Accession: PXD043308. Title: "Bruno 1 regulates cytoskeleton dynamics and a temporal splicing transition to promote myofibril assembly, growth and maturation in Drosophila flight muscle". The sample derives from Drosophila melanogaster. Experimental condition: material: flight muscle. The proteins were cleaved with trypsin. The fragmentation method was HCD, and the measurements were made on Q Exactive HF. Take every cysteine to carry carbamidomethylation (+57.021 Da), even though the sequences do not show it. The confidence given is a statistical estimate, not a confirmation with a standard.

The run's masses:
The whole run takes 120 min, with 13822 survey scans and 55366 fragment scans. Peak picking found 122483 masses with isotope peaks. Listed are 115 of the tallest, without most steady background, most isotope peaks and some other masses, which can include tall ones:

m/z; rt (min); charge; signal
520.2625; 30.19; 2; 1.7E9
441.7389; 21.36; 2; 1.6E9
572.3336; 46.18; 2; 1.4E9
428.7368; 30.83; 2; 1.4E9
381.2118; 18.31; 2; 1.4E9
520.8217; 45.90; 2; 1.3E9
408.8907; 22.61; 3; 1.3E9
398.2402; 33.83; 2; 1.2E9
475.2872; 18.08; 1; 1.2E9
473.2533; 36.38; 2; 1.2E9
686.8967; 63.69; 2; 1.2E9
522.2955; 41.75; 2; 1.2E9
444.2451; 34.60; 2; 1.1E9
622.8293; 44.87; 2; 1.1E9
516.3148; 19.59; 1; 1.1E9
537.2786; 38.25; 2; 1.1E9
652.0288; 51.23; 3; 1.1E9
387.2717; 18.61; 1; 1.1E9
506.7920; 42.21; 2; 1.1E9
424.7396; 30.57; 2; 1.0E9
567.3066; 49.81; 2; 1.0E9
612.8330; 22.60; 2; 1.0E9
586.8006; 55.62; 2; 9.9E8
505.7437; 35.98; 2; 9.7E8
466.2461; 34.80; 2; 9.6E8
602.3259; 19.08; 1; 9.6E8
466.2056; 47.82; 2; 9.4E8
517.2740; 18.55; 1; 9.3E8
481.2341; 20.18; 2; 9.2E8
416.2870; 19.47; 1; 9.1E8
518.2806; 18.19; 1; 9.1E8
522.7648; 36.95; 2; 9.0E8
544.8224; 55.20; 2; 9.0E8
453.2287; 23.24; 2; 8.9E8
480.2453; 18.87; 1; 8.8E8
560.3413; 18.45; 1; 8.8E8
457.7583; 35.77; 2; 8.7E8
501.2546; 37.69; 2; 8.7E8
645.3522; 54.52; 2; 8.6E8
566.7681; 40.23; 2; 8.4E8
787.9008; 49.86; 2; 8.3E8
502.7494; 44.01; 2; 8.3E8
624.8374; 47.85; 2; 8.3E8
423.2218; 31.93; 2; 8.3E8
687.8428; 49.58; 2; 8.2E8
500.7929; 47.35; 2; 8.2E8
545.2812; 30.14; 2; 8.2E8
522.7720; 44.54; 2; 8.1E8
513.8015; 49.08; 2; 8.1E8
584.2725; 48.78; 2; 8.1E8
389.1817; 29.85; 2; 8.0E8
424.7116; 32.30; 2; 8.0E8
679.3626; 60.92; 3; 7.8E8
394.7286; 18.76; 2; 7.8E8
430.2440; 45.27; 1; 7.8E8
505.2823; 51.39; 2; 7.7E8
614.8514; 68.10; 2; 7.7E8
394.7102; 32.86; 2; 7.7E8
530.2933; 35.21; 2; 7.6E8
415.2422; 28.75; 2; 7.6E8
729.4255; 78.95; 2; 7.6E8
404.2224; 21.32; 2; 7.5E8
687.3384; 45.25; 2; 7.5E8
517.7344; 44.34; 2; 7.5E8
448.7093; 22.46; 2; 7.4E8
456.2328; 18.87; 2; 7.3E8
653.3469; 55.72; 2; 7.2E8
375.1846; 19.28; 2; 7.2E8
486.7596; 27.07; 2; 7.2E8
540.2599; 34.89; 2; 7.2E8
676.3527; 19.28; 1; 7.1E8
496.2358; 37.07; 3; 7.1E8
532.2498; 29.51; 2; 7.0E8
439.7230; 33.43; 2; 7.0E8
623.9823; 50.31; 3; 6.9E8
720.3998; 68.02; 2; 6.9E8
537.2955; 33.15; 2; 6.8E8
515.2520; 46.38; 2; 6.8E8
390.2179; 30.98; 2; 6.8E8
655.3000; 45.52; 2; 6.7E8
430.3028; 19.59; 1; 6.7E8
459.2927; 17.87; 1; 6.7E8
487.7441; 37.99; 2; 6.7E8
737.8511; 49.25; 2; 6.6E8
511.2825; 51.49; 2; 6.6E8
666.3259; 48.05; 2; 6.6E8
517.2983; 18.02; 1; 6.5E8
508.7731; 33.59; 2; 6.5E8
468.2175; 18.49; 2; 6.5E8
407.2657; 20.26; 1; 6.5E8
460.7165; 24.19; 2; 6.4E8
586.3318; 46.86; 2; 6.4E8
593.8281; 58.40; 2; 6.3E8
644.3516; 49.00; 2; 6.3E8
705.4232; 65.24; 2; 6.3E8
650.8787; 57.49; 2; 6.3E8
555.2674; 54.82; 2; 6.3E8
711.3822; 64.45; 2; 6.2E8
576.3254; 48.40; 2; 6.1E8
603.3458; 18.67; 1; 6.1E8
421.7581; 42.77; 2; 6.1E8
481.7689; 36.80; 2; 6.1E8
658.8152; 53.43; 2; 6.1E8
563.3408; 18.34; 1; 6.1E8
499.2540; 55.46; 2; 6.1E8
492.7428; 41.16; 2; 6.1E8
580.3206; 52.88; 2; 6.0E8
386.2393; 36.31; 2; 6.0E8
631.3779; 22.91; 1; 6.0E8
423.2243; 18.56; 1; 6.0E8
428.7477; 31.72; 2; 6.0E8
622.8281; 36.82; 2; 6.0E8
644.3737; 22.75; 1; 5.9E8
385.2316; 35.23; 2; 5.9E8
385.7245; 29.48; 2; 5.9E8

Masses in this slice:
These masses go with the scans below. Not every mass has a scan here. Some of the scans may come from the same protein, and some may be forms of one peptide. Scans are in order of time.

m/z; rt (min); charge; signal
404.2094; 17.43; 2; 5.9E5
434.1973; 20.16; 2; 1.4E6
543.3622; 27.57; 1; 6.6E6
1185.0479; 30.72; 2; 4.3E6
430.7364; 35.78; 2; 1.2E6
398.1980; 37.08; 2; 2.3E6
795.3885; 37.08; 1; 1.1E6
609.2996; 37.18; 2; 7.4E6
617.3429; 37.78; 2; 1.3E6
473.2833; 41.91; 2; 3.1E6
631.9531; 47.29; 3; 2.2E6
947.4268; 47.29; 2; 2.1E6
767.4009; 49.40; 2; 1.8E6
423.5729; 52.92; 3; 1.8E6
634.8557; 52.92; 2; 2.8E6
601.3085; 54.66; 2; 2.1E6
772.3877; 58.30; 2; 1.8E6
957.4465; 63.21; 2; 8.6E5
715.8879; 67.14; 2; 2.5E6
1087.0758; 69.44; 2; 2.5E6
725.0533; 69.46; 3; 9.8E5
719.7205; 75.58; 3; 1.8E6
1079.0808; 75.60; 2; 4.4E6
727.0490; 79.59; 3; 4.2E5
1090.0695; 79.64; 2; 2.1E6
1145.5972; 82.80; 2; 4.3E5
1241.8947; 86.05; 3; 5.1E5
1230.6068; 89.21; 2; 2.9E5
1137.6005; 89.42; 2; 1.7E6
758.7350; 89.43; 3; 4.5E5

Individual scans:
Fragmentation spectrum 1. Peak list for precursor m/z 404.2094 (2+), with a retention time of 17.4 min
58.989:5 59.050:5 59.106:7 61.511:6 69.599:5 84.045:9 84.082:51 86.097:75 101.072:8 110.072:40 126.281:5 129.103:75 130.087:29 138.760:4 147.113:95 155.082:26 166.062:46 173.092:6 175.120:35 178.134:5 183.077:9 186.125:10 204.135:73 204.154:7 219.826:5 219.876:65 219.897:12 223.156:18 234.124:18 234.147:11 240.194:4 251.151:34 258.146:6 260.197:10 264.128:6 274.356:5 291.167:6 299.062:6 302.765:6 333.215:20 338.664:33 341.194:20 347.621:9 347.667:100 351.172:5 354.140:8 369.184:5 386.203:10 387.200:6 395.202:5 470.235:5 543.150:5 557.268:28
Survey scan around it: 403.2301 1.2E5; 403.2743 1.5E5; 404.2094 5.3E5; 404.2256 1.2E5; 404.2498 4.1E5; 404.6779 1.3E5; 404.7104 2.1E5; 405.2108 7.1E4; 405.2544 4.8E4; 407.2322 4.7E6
Assignments: imm E-18 (84.045), imm K-17 (84.082), imm L/I (86.097), imm H (110.072), y1-18 (129.103), y1-17 (130.087), y1 (147.113), y2-18 (186.125), y2 (204.135), a2 (223.156), b2 (251.151), y6-18^2+ (338.664), y3 (341.194), y6^2+ (347.667), int HSE (354.140), precursor-18^2+ (395.202), y4 (470.235), y5 (557.268)
Suggested sequence: IHSEHGK (prob. 0.99)

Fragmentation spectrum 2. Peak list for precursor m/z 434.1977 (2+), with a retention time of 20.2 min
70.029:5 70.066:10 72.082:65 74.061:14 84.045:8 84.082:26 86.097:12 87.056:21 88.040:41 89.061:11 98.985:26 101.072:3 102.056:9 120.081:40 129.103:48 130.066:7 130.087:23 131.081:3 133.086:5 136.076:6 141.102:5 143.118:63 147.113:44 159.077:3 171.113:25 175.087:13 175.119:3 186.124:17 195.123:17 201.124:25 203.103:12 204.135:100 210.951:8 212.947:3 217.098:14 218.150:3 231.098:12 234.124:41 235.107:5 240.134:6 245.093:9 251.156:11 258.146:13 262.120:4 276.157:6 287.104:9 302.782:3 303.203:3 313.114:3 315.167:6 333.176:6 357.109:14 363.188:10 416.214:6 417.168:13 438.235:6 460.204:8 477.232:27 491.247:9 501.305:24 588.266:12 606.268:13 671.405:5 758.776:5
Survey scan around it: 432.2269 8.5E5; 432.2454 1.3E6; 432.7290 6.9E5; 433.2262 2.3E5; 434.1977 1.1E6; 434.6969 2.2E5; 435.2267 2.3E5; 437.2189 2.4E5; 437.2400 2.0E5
Assignments: imm E-18 (84.045), imm K-17 (84.082), a1 (87.056), imm E (102.056), imm F (120.081), y1-18 (129.103), y1-17 (130.087), y1 (147.113), a2 (234.124), b2-17 (245.093), y2-18 (258.146), b2 (262.120), y2 (276.157), y3 (363.188), y4-17 (460.204), y4 (477.232), y5-18 (588.266)
Suggested sequence: NFENSEK (prob. 0.99)

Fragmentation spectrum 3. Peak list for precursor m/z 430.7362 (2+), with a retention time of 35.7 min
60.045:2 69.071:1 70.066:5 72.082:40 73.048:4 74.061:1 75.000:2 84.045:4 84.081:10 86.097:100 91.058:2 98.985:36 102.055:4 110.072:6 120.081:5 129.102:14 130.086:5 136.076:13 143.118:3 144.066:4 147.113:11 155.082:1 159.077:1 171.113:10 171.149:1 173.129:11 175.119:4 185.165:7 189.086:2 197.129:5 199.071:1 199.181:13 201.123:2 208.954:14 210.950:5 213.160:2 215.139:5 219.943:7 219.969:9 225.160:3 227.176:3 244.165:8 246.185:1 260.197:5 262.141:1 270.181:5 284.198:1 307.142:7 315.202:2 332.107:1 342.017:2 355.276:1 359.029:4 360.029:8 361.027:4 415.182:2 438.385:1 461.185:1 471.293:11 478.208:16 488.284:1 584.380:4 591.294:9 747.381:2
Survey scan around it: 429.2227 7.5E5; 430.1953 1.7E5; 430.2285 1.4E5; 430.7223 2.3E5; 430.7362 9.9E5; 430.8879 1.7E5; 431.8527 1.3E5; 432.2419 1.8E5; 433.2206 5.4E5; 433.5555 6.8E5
Assignments: imm V (72.082), imm K-17 (84.081), imm L/I (86.097), y1-18 (129.102), y1-17 (130.086), a2 (143.118), y1 (147.113), b2 (171.113), int VL-28 (185.165), int VL (213.160), b3 (270.181), y2 (307.142), y4-17 (461.185), y4 (478.208), y5 (591.294), y7 (747.381)
Suggested sequence: LGVLGNCK (prob. 0.99)

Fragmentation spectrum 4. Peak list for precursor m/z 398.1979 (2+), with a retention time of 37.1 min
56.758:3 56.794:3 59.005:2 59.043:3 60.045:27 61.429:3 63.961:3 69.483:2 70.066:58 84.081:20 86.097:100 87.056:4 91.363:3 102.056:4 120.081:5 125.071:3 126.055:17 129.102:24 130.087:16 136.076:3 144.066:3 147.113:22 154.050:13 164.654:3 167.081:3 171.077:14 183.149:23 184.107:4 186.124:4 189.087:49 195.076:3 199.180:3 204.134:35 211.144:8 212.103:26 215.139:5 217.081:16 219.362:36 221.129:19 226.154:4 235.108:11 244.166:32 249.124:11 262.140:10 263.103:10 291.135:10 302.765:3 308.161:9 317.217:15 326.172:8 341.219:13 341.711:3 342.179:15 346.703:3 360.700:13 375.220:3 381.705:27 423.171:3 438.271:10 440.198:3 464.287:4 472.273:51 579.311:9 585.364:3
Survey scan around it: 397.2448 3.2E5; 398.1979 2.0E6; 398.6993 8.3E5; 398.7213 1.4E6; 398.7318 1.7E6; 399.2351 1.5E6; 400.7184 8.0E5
Assignments: a1 (60.045), imm K-17 (84.081), imm L/I (86.097), imm E (102.056), imm F (120.081), y1-18 (129.102), y1-17 (130.087), y1 (147.113), y2-18 (186.124), a2 (189.087), y2 (204.134), b2 (217.081), y3 (317.217), y4 (464.287), y5 (579.311)
Suggested sequence: SEDFLGK (prob. 0.99)

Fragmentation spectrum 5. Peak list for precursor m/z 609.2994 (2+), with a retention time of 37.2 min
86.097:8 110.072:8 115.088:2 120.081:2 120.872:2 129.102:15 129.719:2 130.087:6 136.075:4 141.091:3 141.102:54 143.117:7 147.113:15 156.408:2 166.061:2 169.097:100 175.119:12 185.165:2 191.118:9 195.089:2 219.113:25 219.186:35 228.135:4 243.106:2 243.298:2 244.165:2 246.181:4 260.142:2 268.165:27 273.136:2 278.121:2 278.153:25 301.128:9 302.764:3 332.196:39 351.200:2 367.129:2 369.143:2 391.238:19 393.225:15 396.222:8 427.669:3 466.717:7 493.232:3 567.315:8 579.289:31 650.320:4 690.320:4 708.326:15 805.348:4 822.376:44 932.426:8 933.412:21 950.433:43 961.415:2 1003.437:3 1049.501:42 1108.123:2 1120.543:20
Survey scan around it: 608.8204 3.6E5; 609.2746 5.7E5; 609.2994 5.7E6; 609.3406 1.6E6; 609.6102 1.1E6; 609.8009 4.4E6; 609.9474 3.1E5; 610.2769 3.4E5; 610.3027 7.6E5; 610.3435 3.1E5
Assignments: imm F (120.081), a2 (141.102), b2 (169.097), y1 (175.119), int AF-28 (191.118), int AF (219.113), int VQ (228.135), int QN (243.106), b3 (268.165), y3 (393.225), b4 (396.222), y8-18^2+ (466.717), y5 (579.289), y6-18 (690.320), y6 (708.326), y7-17 (805.348), y7 (822.376), y8-18 (932.426), y8-17 (933.412), y8 (950.433), y9 (1049.501), y10 (1120.543)
Suggested sequence: PAVQNEGEAFR (prob. 0.99)

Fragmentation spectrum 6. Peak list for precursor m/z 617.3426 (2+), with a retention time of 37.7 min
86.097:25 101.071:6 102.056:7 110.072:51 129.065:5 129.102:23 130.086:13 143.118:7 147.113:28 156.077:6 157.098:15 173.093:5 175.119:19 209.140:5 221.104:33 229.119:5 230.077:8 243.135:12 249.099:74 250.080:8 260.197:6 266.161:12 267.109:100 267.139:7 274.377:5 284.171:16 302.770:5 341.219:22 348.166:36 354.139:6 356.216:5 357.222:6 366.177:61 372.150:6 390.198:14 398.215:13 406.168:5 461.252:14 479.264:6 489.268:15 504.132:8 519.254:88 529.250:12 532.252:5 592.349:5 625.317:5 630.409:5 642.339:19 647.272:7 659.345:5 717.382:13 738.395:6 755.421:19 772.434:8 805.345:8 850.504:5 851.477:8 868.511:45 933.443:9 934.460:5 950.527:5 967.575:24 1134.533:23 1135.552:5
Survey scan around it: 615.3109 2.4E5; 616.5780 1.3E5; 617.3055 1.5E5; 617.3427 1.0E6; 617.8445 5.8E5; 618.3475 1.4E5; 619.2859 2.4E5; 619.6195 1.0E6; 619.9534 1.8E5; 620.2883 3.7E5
Assignments: imm L/I (86.097), a1 (102.056), imm H (110.072), y1-18 (129.102), y1-17 (130.086), y1 (147.113), b2-18 (249.099), y2-18 (266.161), b2 (267.109), y2 (284.171), b3-18 (348.166), b3 (366.177), y3 (398.215), b4-18 (461.252), b4 (479.264), y4 (529.250), b5 (592.349), y5-17 (625.317), y5 (642.339), y6-17 (738.395), y6 (755.421), y7-17 (851.477), y7 (868.511), y8 (967.575)
Suggested sequence: EHVLLIMNHK (prob. 0.99)

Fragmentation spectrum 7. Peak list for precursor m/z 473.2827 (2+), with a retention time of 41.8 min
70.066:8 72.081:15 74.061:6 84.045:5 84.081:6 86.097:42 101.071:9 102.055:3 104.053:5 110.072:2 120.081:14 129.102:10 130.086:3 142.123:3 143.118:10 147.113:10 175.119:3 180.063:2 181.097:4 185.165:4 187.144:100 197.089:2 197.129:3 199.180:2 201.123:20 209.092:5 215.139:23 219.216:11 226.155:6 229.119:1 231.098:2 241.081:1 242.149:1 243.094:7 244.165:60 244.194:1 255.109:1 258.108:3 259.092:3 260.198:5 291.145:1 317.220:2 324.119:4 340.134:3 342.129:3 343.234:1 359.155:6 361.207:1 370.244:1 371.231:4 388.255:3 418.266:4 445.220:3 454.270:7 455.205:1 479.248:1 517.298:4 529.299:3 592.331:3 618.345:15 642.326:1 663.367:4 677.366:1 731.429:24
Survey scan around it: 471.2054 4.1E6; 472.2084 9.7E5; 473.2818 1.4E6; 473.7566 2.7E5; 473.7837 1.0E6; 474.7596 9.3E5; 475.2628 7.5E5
Assignments: a1 (74.061), imm E-18 (84.045), imm K-17 (84.081), imm L/I (86.097), imm Q (101.071), imm E (102.055), y1-18 (129.102), y1-17 (130.086), y1 (147.113), a2 (187.144), b2-18 (197.129), b2 (215.139), int TE (231.098), int QL (242.149), int EQ (258.108), y2 (260.198), int TEQ (359.155), y3-18 (370.244), y3-17 (371.231), y3 (388.255), y4 (517.298), y5 (618.345), y6 (731.429)
Suggested sequence: TIITEQLK (prob. 0.99)

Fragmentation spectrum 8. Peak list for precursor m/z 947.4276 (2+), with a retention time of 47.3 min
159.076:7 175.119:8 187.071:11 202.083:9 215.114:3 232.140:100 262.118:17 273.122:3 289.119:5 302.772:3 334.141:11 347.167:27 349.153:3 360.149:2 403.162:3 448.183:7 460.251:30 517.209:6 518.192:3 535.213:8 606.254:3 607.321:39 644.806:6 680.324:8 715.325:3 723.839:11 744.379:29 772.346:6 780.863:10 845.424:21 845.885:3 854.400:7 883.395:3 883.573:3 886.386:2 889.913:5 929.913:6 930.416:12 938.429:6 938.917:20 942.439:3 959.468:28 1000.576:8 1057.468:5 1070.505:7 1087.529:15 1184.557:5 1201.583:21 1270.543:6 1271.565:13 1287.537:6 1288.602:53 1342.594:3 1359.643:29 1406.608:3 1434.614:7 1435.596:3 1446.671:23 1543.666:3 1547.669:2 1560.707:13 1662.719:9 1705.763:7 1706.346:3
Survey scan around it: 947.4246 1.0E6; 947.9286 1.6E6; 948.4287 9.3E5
Assignments: a2 (159.076), y1 (175.119), b2 (187.071), int NS (202.083), y2-17 (215.114), y2 (232.140), int FN (262.118), int NSA (273.122), b3 (334.141), y3 (347.167), int FNS (349.153), int NSAS (360.149), b4 (448.183), y4 (460.251), b5-18 (517.209), b5-17 (518.192), b5 (535.213), b6 (606.254), y5 (607.321), y11^2+ (644.806), y12^2+ (680.324), y13-17^2+ (715.325), y13^2+ (723.839), y6 (744.379), y14-17^2+ (772.346), y14^2+ (780.863), y7 (845.424), y15-17^2+ (845.885), y15^2+ (854.400), y16^2+ (889.913), precursor-18^2+ (938.429), precursor-17^2+ (938.917), y8-17 (942.439), y8 (959.468), y9-17 (1070.505), y9 (1087.529), y10-17 (1184.557), y11-17 (1271.565), b12 (1287.537), y11 (1288.602), y12 (1359.643), a13 (1406.608), b13 (1434.614), y13 (1446.671), y14 (1560.707), b15 (1662.719)
Suggested sequence: DAFNSASNQNTHFLDGR (prob. 0.99)

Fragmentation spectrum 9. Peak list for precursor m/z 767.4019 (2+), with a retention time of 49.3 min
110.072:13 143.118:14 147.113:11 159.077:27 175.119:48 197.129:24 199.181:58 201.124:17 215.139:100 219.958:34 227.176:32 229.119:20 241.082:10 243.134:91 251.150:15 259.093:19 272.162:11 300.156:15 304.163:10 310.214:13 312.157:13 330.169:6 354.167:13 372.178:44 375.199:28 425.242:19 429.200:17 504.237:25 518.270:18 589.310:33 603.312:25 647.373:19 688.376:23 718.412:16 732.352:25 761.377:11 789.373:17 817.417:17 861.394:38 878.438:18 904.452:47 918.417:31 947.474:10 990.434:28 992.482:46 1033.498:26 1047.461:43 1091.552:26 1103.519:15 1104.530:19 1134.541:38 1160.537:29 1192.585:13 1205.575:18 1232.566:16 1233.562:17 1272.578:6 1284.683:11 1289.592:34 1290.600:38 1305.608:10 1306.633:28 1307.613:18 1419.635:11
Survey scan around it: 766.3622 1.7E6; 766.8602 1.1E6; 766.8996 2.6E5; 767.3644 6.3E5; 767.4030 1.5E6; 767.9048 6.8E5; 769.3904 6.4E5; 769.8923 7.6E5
Assignments: y1 (147.113), a2 (201.124), b2 (229.119), b4-18 (425.242), y7 (647.373), y8 (718.412), y9 (878.438), y10 (992.482), y11 (1091.552), y12 (1192.585)
Suggested sequence: LDLTVNCAGTATAVK (prob. 0.90)
Probably co-isolated: LLTATESEVATQNR (2+, m/z 766.90): y1 (175.119), b2 (227.176), y4 (518.270), y5 (589.310), y6 (688.376), y7 (817.417), y8 (904.452), y9 (1033.498), y10 (1134.541), y11 (1205.575), y12 (1306.633)

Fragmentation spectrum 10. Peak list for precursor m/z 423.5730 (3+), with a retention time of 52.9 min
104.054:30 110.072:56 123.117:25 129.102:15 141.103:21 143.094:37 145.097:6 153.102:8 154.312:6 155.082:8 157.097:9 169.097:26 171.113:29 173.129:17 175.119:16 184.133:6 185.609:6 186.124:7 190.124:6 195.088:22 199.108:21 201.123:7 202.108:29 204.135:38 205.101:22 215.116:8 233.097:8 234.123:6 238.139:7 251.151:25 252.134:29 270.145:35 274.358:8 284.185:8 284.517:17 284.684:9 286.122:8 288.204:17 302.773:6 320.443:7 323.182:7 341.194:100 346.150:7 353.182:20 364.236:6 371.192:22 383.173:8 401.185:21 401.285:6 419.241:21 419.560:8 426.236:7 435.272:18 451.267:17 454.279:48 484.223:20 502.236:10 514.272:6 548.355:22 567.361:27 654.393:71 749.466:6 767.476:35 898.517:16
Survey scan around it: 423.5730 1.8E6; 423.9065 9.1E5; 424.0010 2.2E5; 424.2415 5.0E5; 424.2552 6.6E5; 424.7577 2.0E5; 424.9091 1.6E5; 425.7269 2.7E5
Assignments: imm M (104.054), imm H (110.072), y1-18 (129.102), int PA-28 (141.103), int PA (169.097), a2 (171.113), int LS-28 (173.129), y2-18 (186.124), int HG (195.088), b2 (199.108), int LS (201.123), y2 (204.135), int TM-28 (205.101), int TM (233.097), int LH (251.151), b3-18 (252.134), b3 (270.145), y5^2+ (284.185), y3-18 (323.182), y3 (341.194), b4-18 (353.182), int LLH (364.236), b4 (371.192), int PATM (401.185), int SLLH (451.267), y4 (454.279), b5-18 (484.223), b5 (502.236), int PATML (514.272), y5 (567.361), y6 (654.393), y7-18 (749.466), y7 (767.476), y8 (898.517)
Suggested sequence: TPATMLSLLHGK (prob. 0.98)

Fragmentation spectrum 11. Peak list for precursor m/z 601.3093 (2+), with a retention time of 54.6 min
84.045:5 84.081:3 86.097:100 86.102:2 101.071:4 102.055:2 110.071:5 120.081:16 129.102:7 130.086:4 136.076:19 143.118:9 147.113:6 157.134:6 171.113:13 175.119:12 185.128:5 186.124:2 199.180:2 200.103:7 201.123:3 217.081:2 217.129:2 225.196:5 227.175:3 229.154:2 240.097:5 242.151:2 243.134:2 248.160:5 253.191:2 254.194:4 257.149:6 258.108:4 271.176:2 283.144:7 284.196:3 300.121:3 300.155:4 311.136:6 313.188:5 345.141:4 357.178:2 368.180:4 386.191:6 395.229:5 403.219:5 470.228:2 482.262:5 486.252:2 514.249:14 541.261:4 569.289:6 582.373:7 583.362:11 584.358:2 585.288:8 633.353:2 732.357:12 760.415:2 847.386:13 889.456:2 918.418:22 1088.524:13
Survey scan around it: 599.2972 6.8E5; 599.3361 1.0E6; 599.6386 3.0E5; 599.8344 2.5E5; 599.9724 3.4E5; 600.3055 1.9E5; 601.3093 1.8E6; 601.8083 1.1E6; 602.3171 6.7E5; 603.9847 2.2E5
Assignments: imm K-17 (84.081), imm L/I (86.097), imm F (120.081), y1-18 (129.102), y1-17 (130.086), imm Y (136.076), a2 (143.118), y1 (147.113), int IA-28 (157.134), b2 (171.113), int IA (185.128), int GIA (242.151), y2 (248.160), b3 (284.196), int IAD (300.155), int GIAD (357.178), y3 (395.229), y4 (482.262), y5 (569.289), y6 (732.357), y7 (847.386), y8 (918.418), y10 (1088.524)
Suggested sequence: IGIADYSSFTK (prob. 0.99)

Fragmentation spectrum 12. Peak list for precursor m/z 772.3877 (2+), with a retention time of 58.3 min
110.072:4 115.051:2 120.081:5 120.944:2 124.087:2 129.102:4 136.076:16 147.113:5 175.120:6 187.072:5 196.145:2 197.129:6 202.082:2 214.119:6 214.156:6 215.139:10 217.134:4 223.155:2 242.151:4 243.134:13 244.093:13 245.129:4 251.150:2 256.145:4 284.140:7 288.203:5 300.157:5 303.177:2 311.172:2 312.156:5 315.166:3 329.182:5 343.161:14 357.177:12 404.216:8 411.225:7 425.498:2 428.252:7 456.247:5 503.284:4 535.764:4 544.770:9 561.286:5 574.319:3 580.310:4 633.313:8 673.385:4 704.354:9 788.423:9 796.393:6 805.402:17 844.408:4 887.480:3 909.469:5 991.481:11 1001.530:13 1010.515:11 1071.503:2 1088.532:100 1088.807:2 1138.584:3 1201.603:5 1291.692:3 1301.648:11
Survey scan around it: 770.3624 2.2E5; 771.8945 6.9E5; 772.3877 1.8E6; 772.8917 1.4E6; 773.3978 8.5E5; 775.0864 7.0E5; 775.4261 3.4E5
Assignments: int GG (115.051), a2 (129.102), y1 (175.120), int GE (187.072), b3 (214.119), int GLA (242.151), int GGE (244.093), int PW-28 (256.145), int PW (284.140), int GEL (300.157), y3 (303.177), a4 (315.166), b4 (343.161), int GGEL (357.177), a5 (428.252), b5 (456.247), y10-18^2+ (535.764), y10^2+ (544.770), y6 (633.313), y7 (704.354), y8 (805.402), y9 (991.481), b10 (1071.503), y10 (1088.532), y11 (1201.603)
Suggested sequence: VGGELPWTACGLAGR (prob. 0.99)
Probably co-isolated: IESNVNVDVAVGAEK (2+, m/z 772.40): y1 (147.113), b2 (243.134), y4 (404.216), y5 (503.284), y6 (574.319), y7 (673.385), y9 (887.480), y10 (1001.530)

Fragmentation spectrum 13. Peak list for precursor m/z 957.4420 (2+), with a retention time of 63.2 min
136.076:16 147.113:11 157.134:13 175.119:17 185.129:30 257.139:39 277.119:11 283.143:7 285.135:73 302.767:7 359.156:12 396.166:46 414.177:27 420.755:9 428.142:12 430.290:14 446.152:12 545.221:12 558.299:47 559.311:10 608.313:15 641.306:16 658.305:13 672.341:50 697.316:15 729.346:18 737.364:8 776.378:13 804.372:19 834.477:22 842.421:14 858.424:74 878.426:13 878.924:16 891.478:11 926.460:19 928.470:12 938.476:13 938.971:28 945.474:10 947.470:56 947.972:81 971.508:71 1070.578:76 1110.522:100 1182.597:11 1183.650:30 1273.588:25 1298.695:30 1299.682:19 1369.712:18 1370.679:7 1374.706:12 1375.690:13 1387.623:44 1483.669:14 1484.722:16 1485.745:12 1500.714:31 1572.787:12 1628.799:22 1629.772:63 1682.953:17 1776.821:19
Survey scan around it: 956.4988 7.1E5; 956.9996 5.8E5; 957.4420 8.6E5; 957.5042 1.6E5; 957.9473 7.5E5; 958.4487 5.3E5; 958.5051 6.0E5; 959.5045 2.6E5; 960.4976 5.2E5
Assignments: imm Y (136.076), y1 (175.119), a2 (257.139), b2 (285.135), b3-18 (396.166), b3 (414.177), y5 (608.313), b5 (641.306), y6 (737.364), a6 (776.378), b6 (804.372), y9 (1110.522), y10 (1273.588), y11 (1387.623), y12-17 (1483.669), y12 (1500.714), y13 (1629.772), y14 (1776.821)
Suggested sequence: HFEINYPFEEFQTGR (prob. 0.99)

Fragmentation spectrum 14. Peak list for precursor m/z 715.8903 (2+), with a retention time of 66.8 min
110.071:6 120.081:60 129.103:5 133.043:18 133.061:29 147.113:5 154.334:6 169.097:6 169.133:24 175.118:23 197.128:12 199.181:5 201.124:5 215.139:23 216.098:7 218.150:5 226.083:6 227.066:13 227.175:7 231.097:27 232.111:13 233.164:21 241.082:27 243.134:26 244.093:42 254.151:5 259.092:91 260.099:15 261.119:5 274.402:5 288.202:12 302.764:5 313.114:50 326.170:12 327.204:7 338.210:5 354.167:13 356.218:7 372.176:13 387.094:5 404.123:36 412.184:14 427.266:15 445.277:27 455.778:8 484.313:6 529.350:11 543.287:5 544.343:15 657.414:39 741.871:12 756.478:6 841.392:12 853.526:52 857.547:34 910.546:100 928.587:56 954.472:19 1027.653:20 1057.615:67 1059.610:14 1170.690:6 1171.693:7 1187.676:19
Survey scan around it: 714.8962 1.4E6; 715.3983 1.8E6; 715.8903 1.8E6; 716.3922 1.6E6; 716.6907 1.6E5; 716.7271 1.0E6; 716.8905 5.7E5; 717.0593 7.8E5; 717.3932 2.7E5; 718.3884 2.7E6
Assignments: y1-18 (129.103), imm C(cam) (133.043), y1 (147.113), y2-17 (201.124), a2 (216.098), y2 (218.150), b2-18 (226.083), b2-17 (227.066), b2 (244.093), int LVN (327.204), b3-17 (387.094), b3 (404.123), y4-18 (427.266), y4 (445.277), y5 (544.343), y8 (857.547), y9 (928.587), y10 (1027.653), y11 (1187.676)
Suggested sequence: DQCVASILVNIAK (prob. 0.99)
Probably co-isolated: EEIFGPVQQLIR (2+, m/z 714.90): y1 (175.118), b2 (259.092), y2 (288.202), b3 (372.176), y6 (756.478), y7 (853.526), y8 (910.546), y9 (1057.615)

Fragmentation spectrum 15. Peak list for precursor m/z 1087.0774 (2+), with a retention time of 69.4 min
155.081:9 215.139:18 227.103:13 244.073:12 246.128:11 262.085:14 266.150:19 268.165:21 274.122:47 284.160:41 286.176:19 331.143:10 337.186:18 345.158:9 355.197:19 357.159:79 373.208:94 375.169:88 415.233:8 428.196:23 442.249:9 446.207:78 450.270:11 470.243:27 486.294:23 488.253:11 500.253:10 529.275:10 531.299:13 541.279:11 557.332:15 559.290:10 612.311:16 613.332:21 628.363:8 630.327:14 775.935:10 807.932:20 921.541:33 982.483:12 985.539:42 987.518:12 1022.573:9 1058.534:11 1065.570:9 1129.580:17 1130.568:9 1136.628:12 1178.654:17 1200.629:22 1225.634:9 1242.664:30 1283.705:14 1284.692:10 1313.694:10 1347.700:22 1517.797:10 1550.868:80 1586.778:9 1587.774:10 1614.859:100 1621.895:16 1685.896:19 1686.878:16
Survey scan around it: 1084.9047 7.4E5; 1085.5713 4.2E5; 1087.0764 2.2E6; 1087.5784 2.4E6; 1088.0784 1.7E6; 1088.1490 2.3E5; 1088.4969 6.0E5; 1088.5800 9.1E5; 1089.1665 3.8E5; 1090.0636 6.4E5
Assignments: int PG (155.081), int TI (215.139), int PE (227.103), int CT-18 (244.073), a2 (246.128), int CT (262.085), int PGL (268.165), b2 (274.122), int TIA (286.176), y3-18 (355.197), b3-18 (357.159), y3 (373.208), b3 (375.169), int PGLF (415.233), int CTIA (446.207), b4-18 (470.243), y4 (486.294), b4 (488.253), int PM[Oxidation]LAA (500.253), int PGLFN (529.275), a5 (531.299), b5-18 (541.279), y5 (557.332), b5 (559.290), y6 (628.363), int PGLFNT (630.327), y15-64^2+ (775.935), y15^2+ (807.932), y9-64 (921.541), y9 (985.539), y11-64 (1136.628), y11 (1200.629), y12-64 (1283.705), y12 (1347.700), y14 (1517.797), y15-64 (1550.868), y15 (1614.859), y16-64 (1621.895), y16 (1685.896)
Suggested sequence: ICTIAPGLFNTPM[Oxidation]LAALPEK (prob. 0.99)

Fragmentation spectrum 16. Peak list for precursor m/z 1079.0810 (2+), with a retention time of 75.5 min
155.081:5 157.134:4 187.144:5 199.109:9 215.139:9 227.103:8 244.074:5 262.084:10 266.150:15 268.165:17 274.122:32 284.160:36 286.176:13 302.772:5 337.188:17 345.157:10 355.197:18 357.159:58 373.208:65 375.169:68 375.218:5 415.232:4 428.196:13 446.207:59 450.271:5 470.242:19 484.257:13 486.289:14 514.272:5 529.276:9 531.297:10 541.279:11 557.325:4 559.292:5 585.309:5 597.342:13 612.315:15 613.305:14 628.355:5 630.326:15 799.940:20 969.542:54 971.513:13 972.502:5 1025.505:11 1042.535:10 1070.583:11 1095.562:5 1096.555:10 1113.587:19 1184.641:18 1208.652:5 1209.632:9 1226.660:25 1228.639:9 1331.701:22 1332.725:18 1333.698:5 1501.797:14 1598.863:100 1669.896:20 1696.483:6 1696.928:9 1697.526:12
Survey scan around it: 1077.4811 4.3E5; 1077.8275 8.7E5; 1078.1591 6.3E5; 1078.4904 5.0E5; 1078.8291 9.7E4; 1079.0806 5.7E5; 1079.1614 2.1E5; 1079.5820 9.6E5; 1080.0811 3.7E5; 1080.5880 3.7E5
Against scan 15, the neutral mass is about 15.99 Da lighter. Shared peaks include scan 15's b2, b3, b5, y3, y4, y5 and y6. Moved by the same mass: that scan's y9 to 969.542, y11 to 1184.641, y12 to 1331.701, y14 to 1501.797, y15 to 1598.863.
Assignments: int PG (155.081), int TI-28 (187.144), int TP (199.109), int TI (215.139), int PE (227.103), int CT-18 (244.074), int CT (262.084), int PGL (268.165), b2 (274.122), int TIA (286.176), y3-18 (355.197), b3-18 (357.159), y3 (373.208), b3 (375.169), int PGLF (415.232), int CTIA (446.207), b4-18 (470.242), int PMLAA (484.257), y4 (486.289), int PGLFN (529.276), a5 (531.297), b5-18 (541.279), y5 (557.325), b5 (559.292), int PMLAAL (597.342), y6 (628.355), int PGLFNT (630.326), y15^2+ (799.940), y9 (969.542), y10 (1070.583), y11 (1184.641), y12 (1331.701), y14 (1501.797), y15 (1598.863), y16 (1669.896)
Suggested sequence: ICTIAPGLFNTPMLAALPEK (prob. 0.99)

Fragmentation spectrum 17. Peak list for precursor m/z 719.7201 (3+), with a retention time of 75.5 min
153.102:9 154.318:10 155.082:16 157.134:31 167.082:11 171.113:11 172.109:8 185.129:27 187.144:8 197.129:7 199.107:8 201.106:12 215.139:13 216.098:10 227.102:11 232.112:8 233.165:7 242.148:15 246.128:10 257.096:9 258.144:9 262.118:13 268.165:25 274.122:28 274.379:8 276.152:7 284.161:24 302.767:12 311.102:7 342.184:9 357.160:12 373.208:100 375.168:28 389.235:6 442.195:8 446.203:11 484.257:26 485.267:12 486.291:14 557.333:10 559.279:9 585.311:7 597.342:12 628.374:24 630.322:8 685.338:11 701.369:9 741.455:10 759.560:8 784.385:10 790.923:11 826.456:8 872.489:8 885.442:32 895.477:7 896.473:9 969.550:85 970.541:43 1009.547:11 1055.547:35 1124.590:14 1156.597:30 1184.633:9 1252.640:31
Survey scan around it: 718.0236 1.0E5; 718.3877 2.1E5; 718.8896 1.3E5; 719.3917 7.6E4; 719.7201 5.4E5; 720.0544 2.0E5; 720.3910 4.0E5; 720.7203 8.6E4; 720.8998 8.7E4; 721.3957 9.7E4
The same neutral mass as scan 16, in a different charge state and at about the same time. The peaks in common include scan 16's b2, b3, y3, y4, y5, y9 and y11.
Assignments: a2 (246.128), y2-18 (258.144), int PGL (268.165), b2 (274.122), y2 (276.152), int PML (342.184), b3-18 (357.160), y3 (373.208), b3 (375.168), int CTIA (446.203), int PMLAA (484.257), y9^2+ (485.267), y4 (486.291), y5 (557.333), int PMLAAL (597.342), y6 (628.374), int PGLFNT (630.322), y7 (741.455), y15-18^2+ (790.923), b8 (826.456), y8 (872.489), y9 (969.550), y11 (1184.633)
Suggested sequence: ICTIAPGLFNTPMLAALPEK (prob. 0.99)

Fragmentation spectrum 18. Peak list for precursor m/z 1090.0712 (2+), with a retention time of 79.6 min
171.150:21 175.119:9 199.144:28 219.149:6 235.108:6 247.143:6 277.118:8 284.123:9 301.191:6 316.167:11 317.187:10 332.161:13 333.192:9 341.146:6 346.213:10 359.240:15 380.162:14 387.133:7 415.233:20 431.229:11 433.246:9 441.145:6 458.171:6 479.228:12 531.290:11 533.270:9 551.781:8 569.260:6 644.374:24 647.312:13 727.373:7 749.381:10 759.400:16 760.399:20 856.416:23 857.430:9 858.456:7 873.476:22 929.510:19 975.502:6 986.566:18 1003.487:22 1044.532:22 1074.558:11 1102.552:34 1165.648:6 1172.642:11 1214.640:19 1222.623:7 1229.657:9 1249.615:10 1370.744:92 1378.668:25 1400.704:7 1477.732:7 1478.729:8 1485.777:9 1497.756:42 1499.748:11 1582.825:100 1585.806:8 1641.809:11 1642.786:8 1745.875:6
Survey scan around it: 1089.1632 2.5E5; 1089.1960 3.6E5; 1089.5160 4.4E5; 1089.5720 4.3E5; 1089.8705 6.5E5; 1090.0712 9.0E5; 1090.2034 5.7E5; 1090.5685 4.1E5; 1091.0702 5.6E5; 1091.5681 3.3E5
Assignments: a2 (171.150), y1 (175.119), b2 (199.144), int VF-28 (219.149), int FS (235.108), int VF (247.143), y3-17 (316.167), y3 (333.192), b3 (346.213), b4-18 (415.233), b4 (433.246), y5 (533.270), y6 (647.312), y7 (760.399), y8 (873.476), y9 (986.566), y10 (1172.642), y12 (1370.744), y13 (1485.777), y14 (1582.825), y15 (1745.875)
Suggested sequence: VVFSYPDPTWLLLNAEGTR with an M+1 precursor (prob. 0.99)

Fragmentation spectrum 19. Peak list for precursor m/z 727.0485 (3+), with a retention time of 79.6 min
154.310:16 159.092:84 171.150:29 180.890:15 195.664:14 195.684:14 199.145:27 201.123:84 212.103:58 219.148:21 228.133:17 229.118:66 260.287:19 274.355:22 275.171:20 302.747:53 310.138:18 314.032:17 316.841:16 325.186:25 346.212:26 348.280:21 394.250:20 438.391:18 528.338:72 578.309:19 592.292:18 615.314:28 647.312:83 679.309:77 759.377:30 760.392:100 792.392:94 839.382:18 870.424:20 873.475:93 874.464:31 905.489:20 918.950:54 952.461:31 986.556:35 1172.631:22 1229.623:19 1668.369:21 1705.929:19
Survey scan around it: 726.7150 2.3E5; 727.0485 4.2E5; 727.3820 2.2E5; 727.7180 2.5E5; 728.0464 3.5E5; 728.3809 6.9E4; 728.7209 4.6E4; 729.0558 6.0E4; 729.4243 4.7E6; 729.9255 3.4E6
Assignments: imm W (159.092), a2 (171.150), b2 (199.145), int PDP (310.138), b3 (346.212), y10-17^2+ (578.309), y6 (647.312), y7 (760.392), y8 (873.475), y9 (986.556), y10 (1172.631)
Suggested sequence: VVFSYPDPTWLLLNAEGTR with an M+1 precursor (prob. 0.90)

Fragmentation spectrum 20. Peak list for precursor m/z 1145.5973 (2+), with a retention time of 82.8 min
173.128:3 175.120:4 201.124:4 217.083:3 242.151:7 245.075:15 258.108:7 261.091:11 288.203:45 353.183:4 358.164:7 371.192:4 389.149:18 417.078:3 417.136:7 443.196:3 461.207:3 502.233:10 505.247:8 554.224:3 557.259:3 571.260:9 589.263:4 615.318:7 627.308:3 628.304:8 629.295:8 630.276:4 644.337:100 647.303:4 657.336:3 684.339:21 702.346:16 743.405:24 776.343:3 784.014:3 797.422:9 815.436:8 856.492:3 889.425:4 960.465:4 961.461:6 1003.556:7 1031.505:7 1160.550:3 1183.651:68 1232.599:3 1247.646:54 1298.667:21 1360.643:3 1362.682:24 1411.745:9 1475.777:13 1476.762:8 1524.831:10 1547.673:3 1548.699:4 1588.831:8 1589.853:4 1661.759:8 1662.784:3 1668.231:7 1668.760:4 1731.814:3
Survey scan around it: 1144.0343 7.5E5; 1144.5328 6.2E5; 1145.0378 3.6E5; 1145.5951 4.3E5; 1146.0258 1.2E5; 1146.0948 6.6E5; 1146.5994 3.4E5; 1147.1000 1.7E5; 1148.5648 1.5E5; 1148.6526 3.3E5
Assignments: a2 (173.128), y1 (175.120), b2 (201.124), int QL (242.151), int EQ (258.108), int ME (261.091), y2 (288.203), int EQL-18 (353.183), int EQL (371.192), int MEQ (389.149), b4-18 (443.196), b4 (461.207), int IMEQ (502.233), int PM[Oxidation]FI (505.247), b5-18 (571.260), b5 (589.263), y11-18^2+ (615.318), y6-17 (627.308), y6 (644.337), b6-18 (684.339), b6 (702.346), y7 (743.405), b7-18 (797.422), b7 (815.436), y8 (856.492), y9 (1003.556), y11-64 (1183.651), y11 (1247.646), y12-64 (1298.667), y12 (1362.682), y13 (1475.777), y14 (1588.831)
Suggested sequence: SIMEQLLLDPM[Oxidation]FIVPGSDIR (prob. 0.99)

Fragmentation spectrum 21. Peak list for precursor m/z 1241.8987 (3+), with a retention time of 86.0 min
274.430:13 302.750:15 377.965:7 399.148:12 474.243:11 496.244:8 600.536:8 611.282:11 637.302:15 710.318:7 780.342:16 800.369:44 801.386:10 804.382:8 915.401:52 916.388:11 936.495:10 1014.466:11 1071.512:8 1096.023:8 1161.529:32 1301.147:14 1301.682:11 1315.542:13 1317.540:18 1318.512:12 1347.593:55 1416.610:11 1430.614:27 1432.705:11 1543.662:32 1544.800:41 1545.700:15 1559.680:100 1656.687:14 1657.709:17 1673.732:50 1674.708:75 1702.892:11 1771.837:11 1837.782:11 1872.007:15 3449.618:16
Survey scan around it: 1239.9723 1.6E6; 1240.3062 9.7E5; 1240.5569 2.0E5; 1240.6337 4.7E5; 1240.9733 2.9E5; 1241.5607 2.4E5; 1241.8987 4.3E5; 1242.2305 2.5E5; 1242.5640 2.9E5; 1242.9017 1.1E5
Assignments: y4 (474.243), y5 (637.302), y13^2+ (780.342), y6 (800.369), y7 (915.401), y8 (1014.466), y9 (1161.529), b11 (1317.540), y11 (1347.593), b12 (1430.614), b13 (1543.662), y13 (1559.680), y14-17 (1656.687), b14-17 (1657.709), y14 (1673.732), b14 (1674.708), b15 (1837.782)
Suggested sequence: DEDNDYIVDHTIIMYLVNPDGEFVDYYGQNR with an M+1 precursor (prob. 0.85)

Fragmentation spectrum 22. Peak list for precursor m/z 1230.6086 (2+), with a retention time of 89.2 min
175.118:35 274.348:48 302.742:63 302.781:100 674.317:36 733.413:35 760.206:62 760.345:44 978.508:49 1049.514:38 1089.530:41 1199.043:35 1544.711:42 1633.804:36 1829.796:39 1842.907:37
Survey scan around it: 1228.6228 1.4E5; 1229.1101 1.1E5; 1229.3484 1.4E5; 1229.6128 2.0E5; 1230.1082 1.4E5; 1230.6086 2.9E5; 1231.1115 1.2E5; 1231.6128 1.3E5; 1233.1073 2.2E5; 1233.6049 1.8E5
Assignments: no assignments
Suggested sequence: no peptide assigned

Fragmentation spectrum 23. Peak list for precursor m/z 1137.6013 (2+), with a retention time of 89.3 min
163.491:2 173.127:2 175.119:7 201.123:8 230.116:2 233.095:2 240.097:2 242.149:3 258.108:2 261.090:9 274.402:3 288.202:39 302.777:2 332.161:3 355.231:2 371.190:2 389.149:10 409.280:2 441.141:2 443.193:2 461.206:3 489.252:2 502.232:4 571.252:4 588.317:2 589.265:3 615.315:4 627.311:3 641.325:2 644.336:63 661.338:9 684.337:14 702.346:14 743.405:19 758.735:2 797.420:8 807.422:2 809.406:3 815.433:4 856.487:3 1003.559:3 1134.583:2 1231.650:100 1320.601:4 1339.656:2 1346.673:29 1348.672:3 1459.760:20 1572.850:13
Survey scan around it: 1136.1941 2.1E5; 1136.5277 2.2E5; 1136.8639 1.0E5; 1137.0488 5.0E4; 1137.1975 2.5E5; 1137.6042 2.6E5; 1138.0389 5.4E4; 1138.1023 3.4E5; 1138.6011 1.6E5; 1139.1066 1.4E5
Against scan 20, this peptide measures about 15.99 Da lighter. Shared peaks include scan 20's b6, b7, y1, y2, y6, y7, y8 and y9. Shifted by that mass: that scan's y11 to 1231.650, y12 to 1346.673, y13 to 1459.760, y14 to 1572.850.
Assignments: a2 (173.127), y1 (175.119), b2 (201.123), int ME-28 (233.095), int EQ-18 (240.097), int QL (242.149), int EQ (258.108), int ME (261.090), y2 (288.202), b3 (332.161), int QLL (355.231), int EQL (371.190), int MEQ (389.149), b4-18 (443.193), b4 (461.206), int PMFI (489.252), int IMEQ (502.232), b5-18 (571.252), int PMFIV (588.317), b5 (589.265), y6-17 (627.311), y6 (644.336), b6-18 (684.337), b6 (702.346), y7 (743.405), b7-18 (797.420), b7 (815.433), y8 (856.487), y9 (1003.559), y11 (1231.650), y12 (1346.673), y13 (1459.760), y14 (1572.850)
Suggested sequence: SIMEQLLLDPMFIVPGSDIR (prob. 0.99)

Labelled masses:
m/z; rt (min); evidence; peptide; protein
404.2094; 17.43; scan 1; IHSEHGK; Pdpr
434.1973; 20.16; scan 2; NFENSEK; ClpX
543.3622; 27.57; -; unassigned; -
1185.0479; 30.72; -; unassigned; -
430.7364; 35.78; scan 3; LGVLGNCK; Agpat3
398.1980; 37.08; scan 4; SEDFLGK; Scox
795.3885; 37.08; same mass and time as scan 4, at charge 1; SEDFLGK; Scox
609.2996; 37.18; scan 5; PAVQNEGEAFR; GEO07775p1 (Q9VPN3)
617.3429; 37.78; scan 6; EHVLLIMNHK; Agpat3
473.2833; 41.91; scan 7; TIITEQLK; Agpat3
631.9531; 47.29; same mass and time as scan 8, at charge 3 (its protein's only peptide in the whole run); DAFNSASNQNTHFLDGR; IP20449p (B3DNE9) (rests on one peptide)
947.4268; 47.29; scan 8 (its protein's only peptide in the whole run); DAFNSASNQNTHFLDGR; IP20449p (B3DNE9) (rests on one peptide)
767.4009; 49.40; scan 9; LDLTVNCAGTATAVK; scu
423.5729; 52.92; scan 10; TPATMLSLLHGK; Agpat3
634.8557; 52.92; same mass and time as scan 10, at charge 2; TPATMLSLLHGK; Agpat3
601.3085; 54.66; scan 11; IGIADYSSFTK; Pdpr
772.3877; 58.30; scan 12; VGGELPWTACGLAGR; Pdpr
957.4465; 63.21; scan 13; HFEINYPFEEFQTGR; Pdpr
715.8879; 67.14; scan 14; DQCVASILVNIAK; Scox
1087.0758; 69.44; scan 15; ICTIAPGLFNTPM[Oxidation]LAALPEK; scu
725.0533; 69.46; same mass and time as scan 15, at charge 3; ICTIAPGLFNTPM[Oxidation]LAALPEK; scu
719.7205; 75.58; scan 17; ICTIAPGLFNTPMLAALPEK; scu
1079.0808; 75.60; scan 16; ICTIAPGLFNTPMLAALPEK; scu
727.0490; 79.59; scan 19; VVFSYPDPTWLLLNAEGTR with an M+1 precursor; Agpat3
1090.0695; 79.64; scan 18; VVFSYPDPTWLLLNAEGTR with an M+1 precursor; Agpat3
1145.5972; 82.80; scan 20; SIMEQLLLDPM[Oxidation]FIVPGSDIR; ClpX
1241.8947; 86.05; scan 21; DEDNDYIVDHTIIMYLVNPDGEFVDYYGQNR with an M+1 precursor; Scox
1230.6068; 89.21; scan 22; unassigned; -
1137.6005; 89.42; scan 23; SIMEQLLLDPMFIVPGSDIR; ClpX
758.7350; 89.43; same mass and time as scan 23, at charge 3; SIMEQLLLDPMFIVPGSDIR; ClpX

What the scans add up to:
- Scans 1, 11, 12 and 13: 4 peptides of FI22513p1 (Pdpr, Q9W4K8). These scans cover residues 104-118, 241-247, 468-482 and 554-564 of its 939 residues.
- Scans 2, 20 and 23: 2 peptides of Caseinolytic protease chaperone subunit, isoform C (ClpX, A0A0B4LID7). These scans cover residues 601-620 and 662-668 of its 679 residues.
- Scans 3, 6, 7, 10, 18 and 19: 5 peptides of 1-Acylglycerol-3-phosphate O-acyltransferase 3, isoform E (Agpat3, D5AEK7). These scans cover residues 101-110, 125-132, 166-192 and 251-262 of its 397 residues.
- Scans 4, 14 and 21: 3 peptides of AT19154p (Scox, Q9VMX4). These scans cover residues 96-102, 195-225 and 228-240 of its 251 residues.
- Scans 9, 15, 16 and 17: 2 peptides of 3-hydroxyacyl-CoA dehydrogenase type-2 (scu, O18404). These scans cover residues 79-93 and 187-206 of its 255 residues.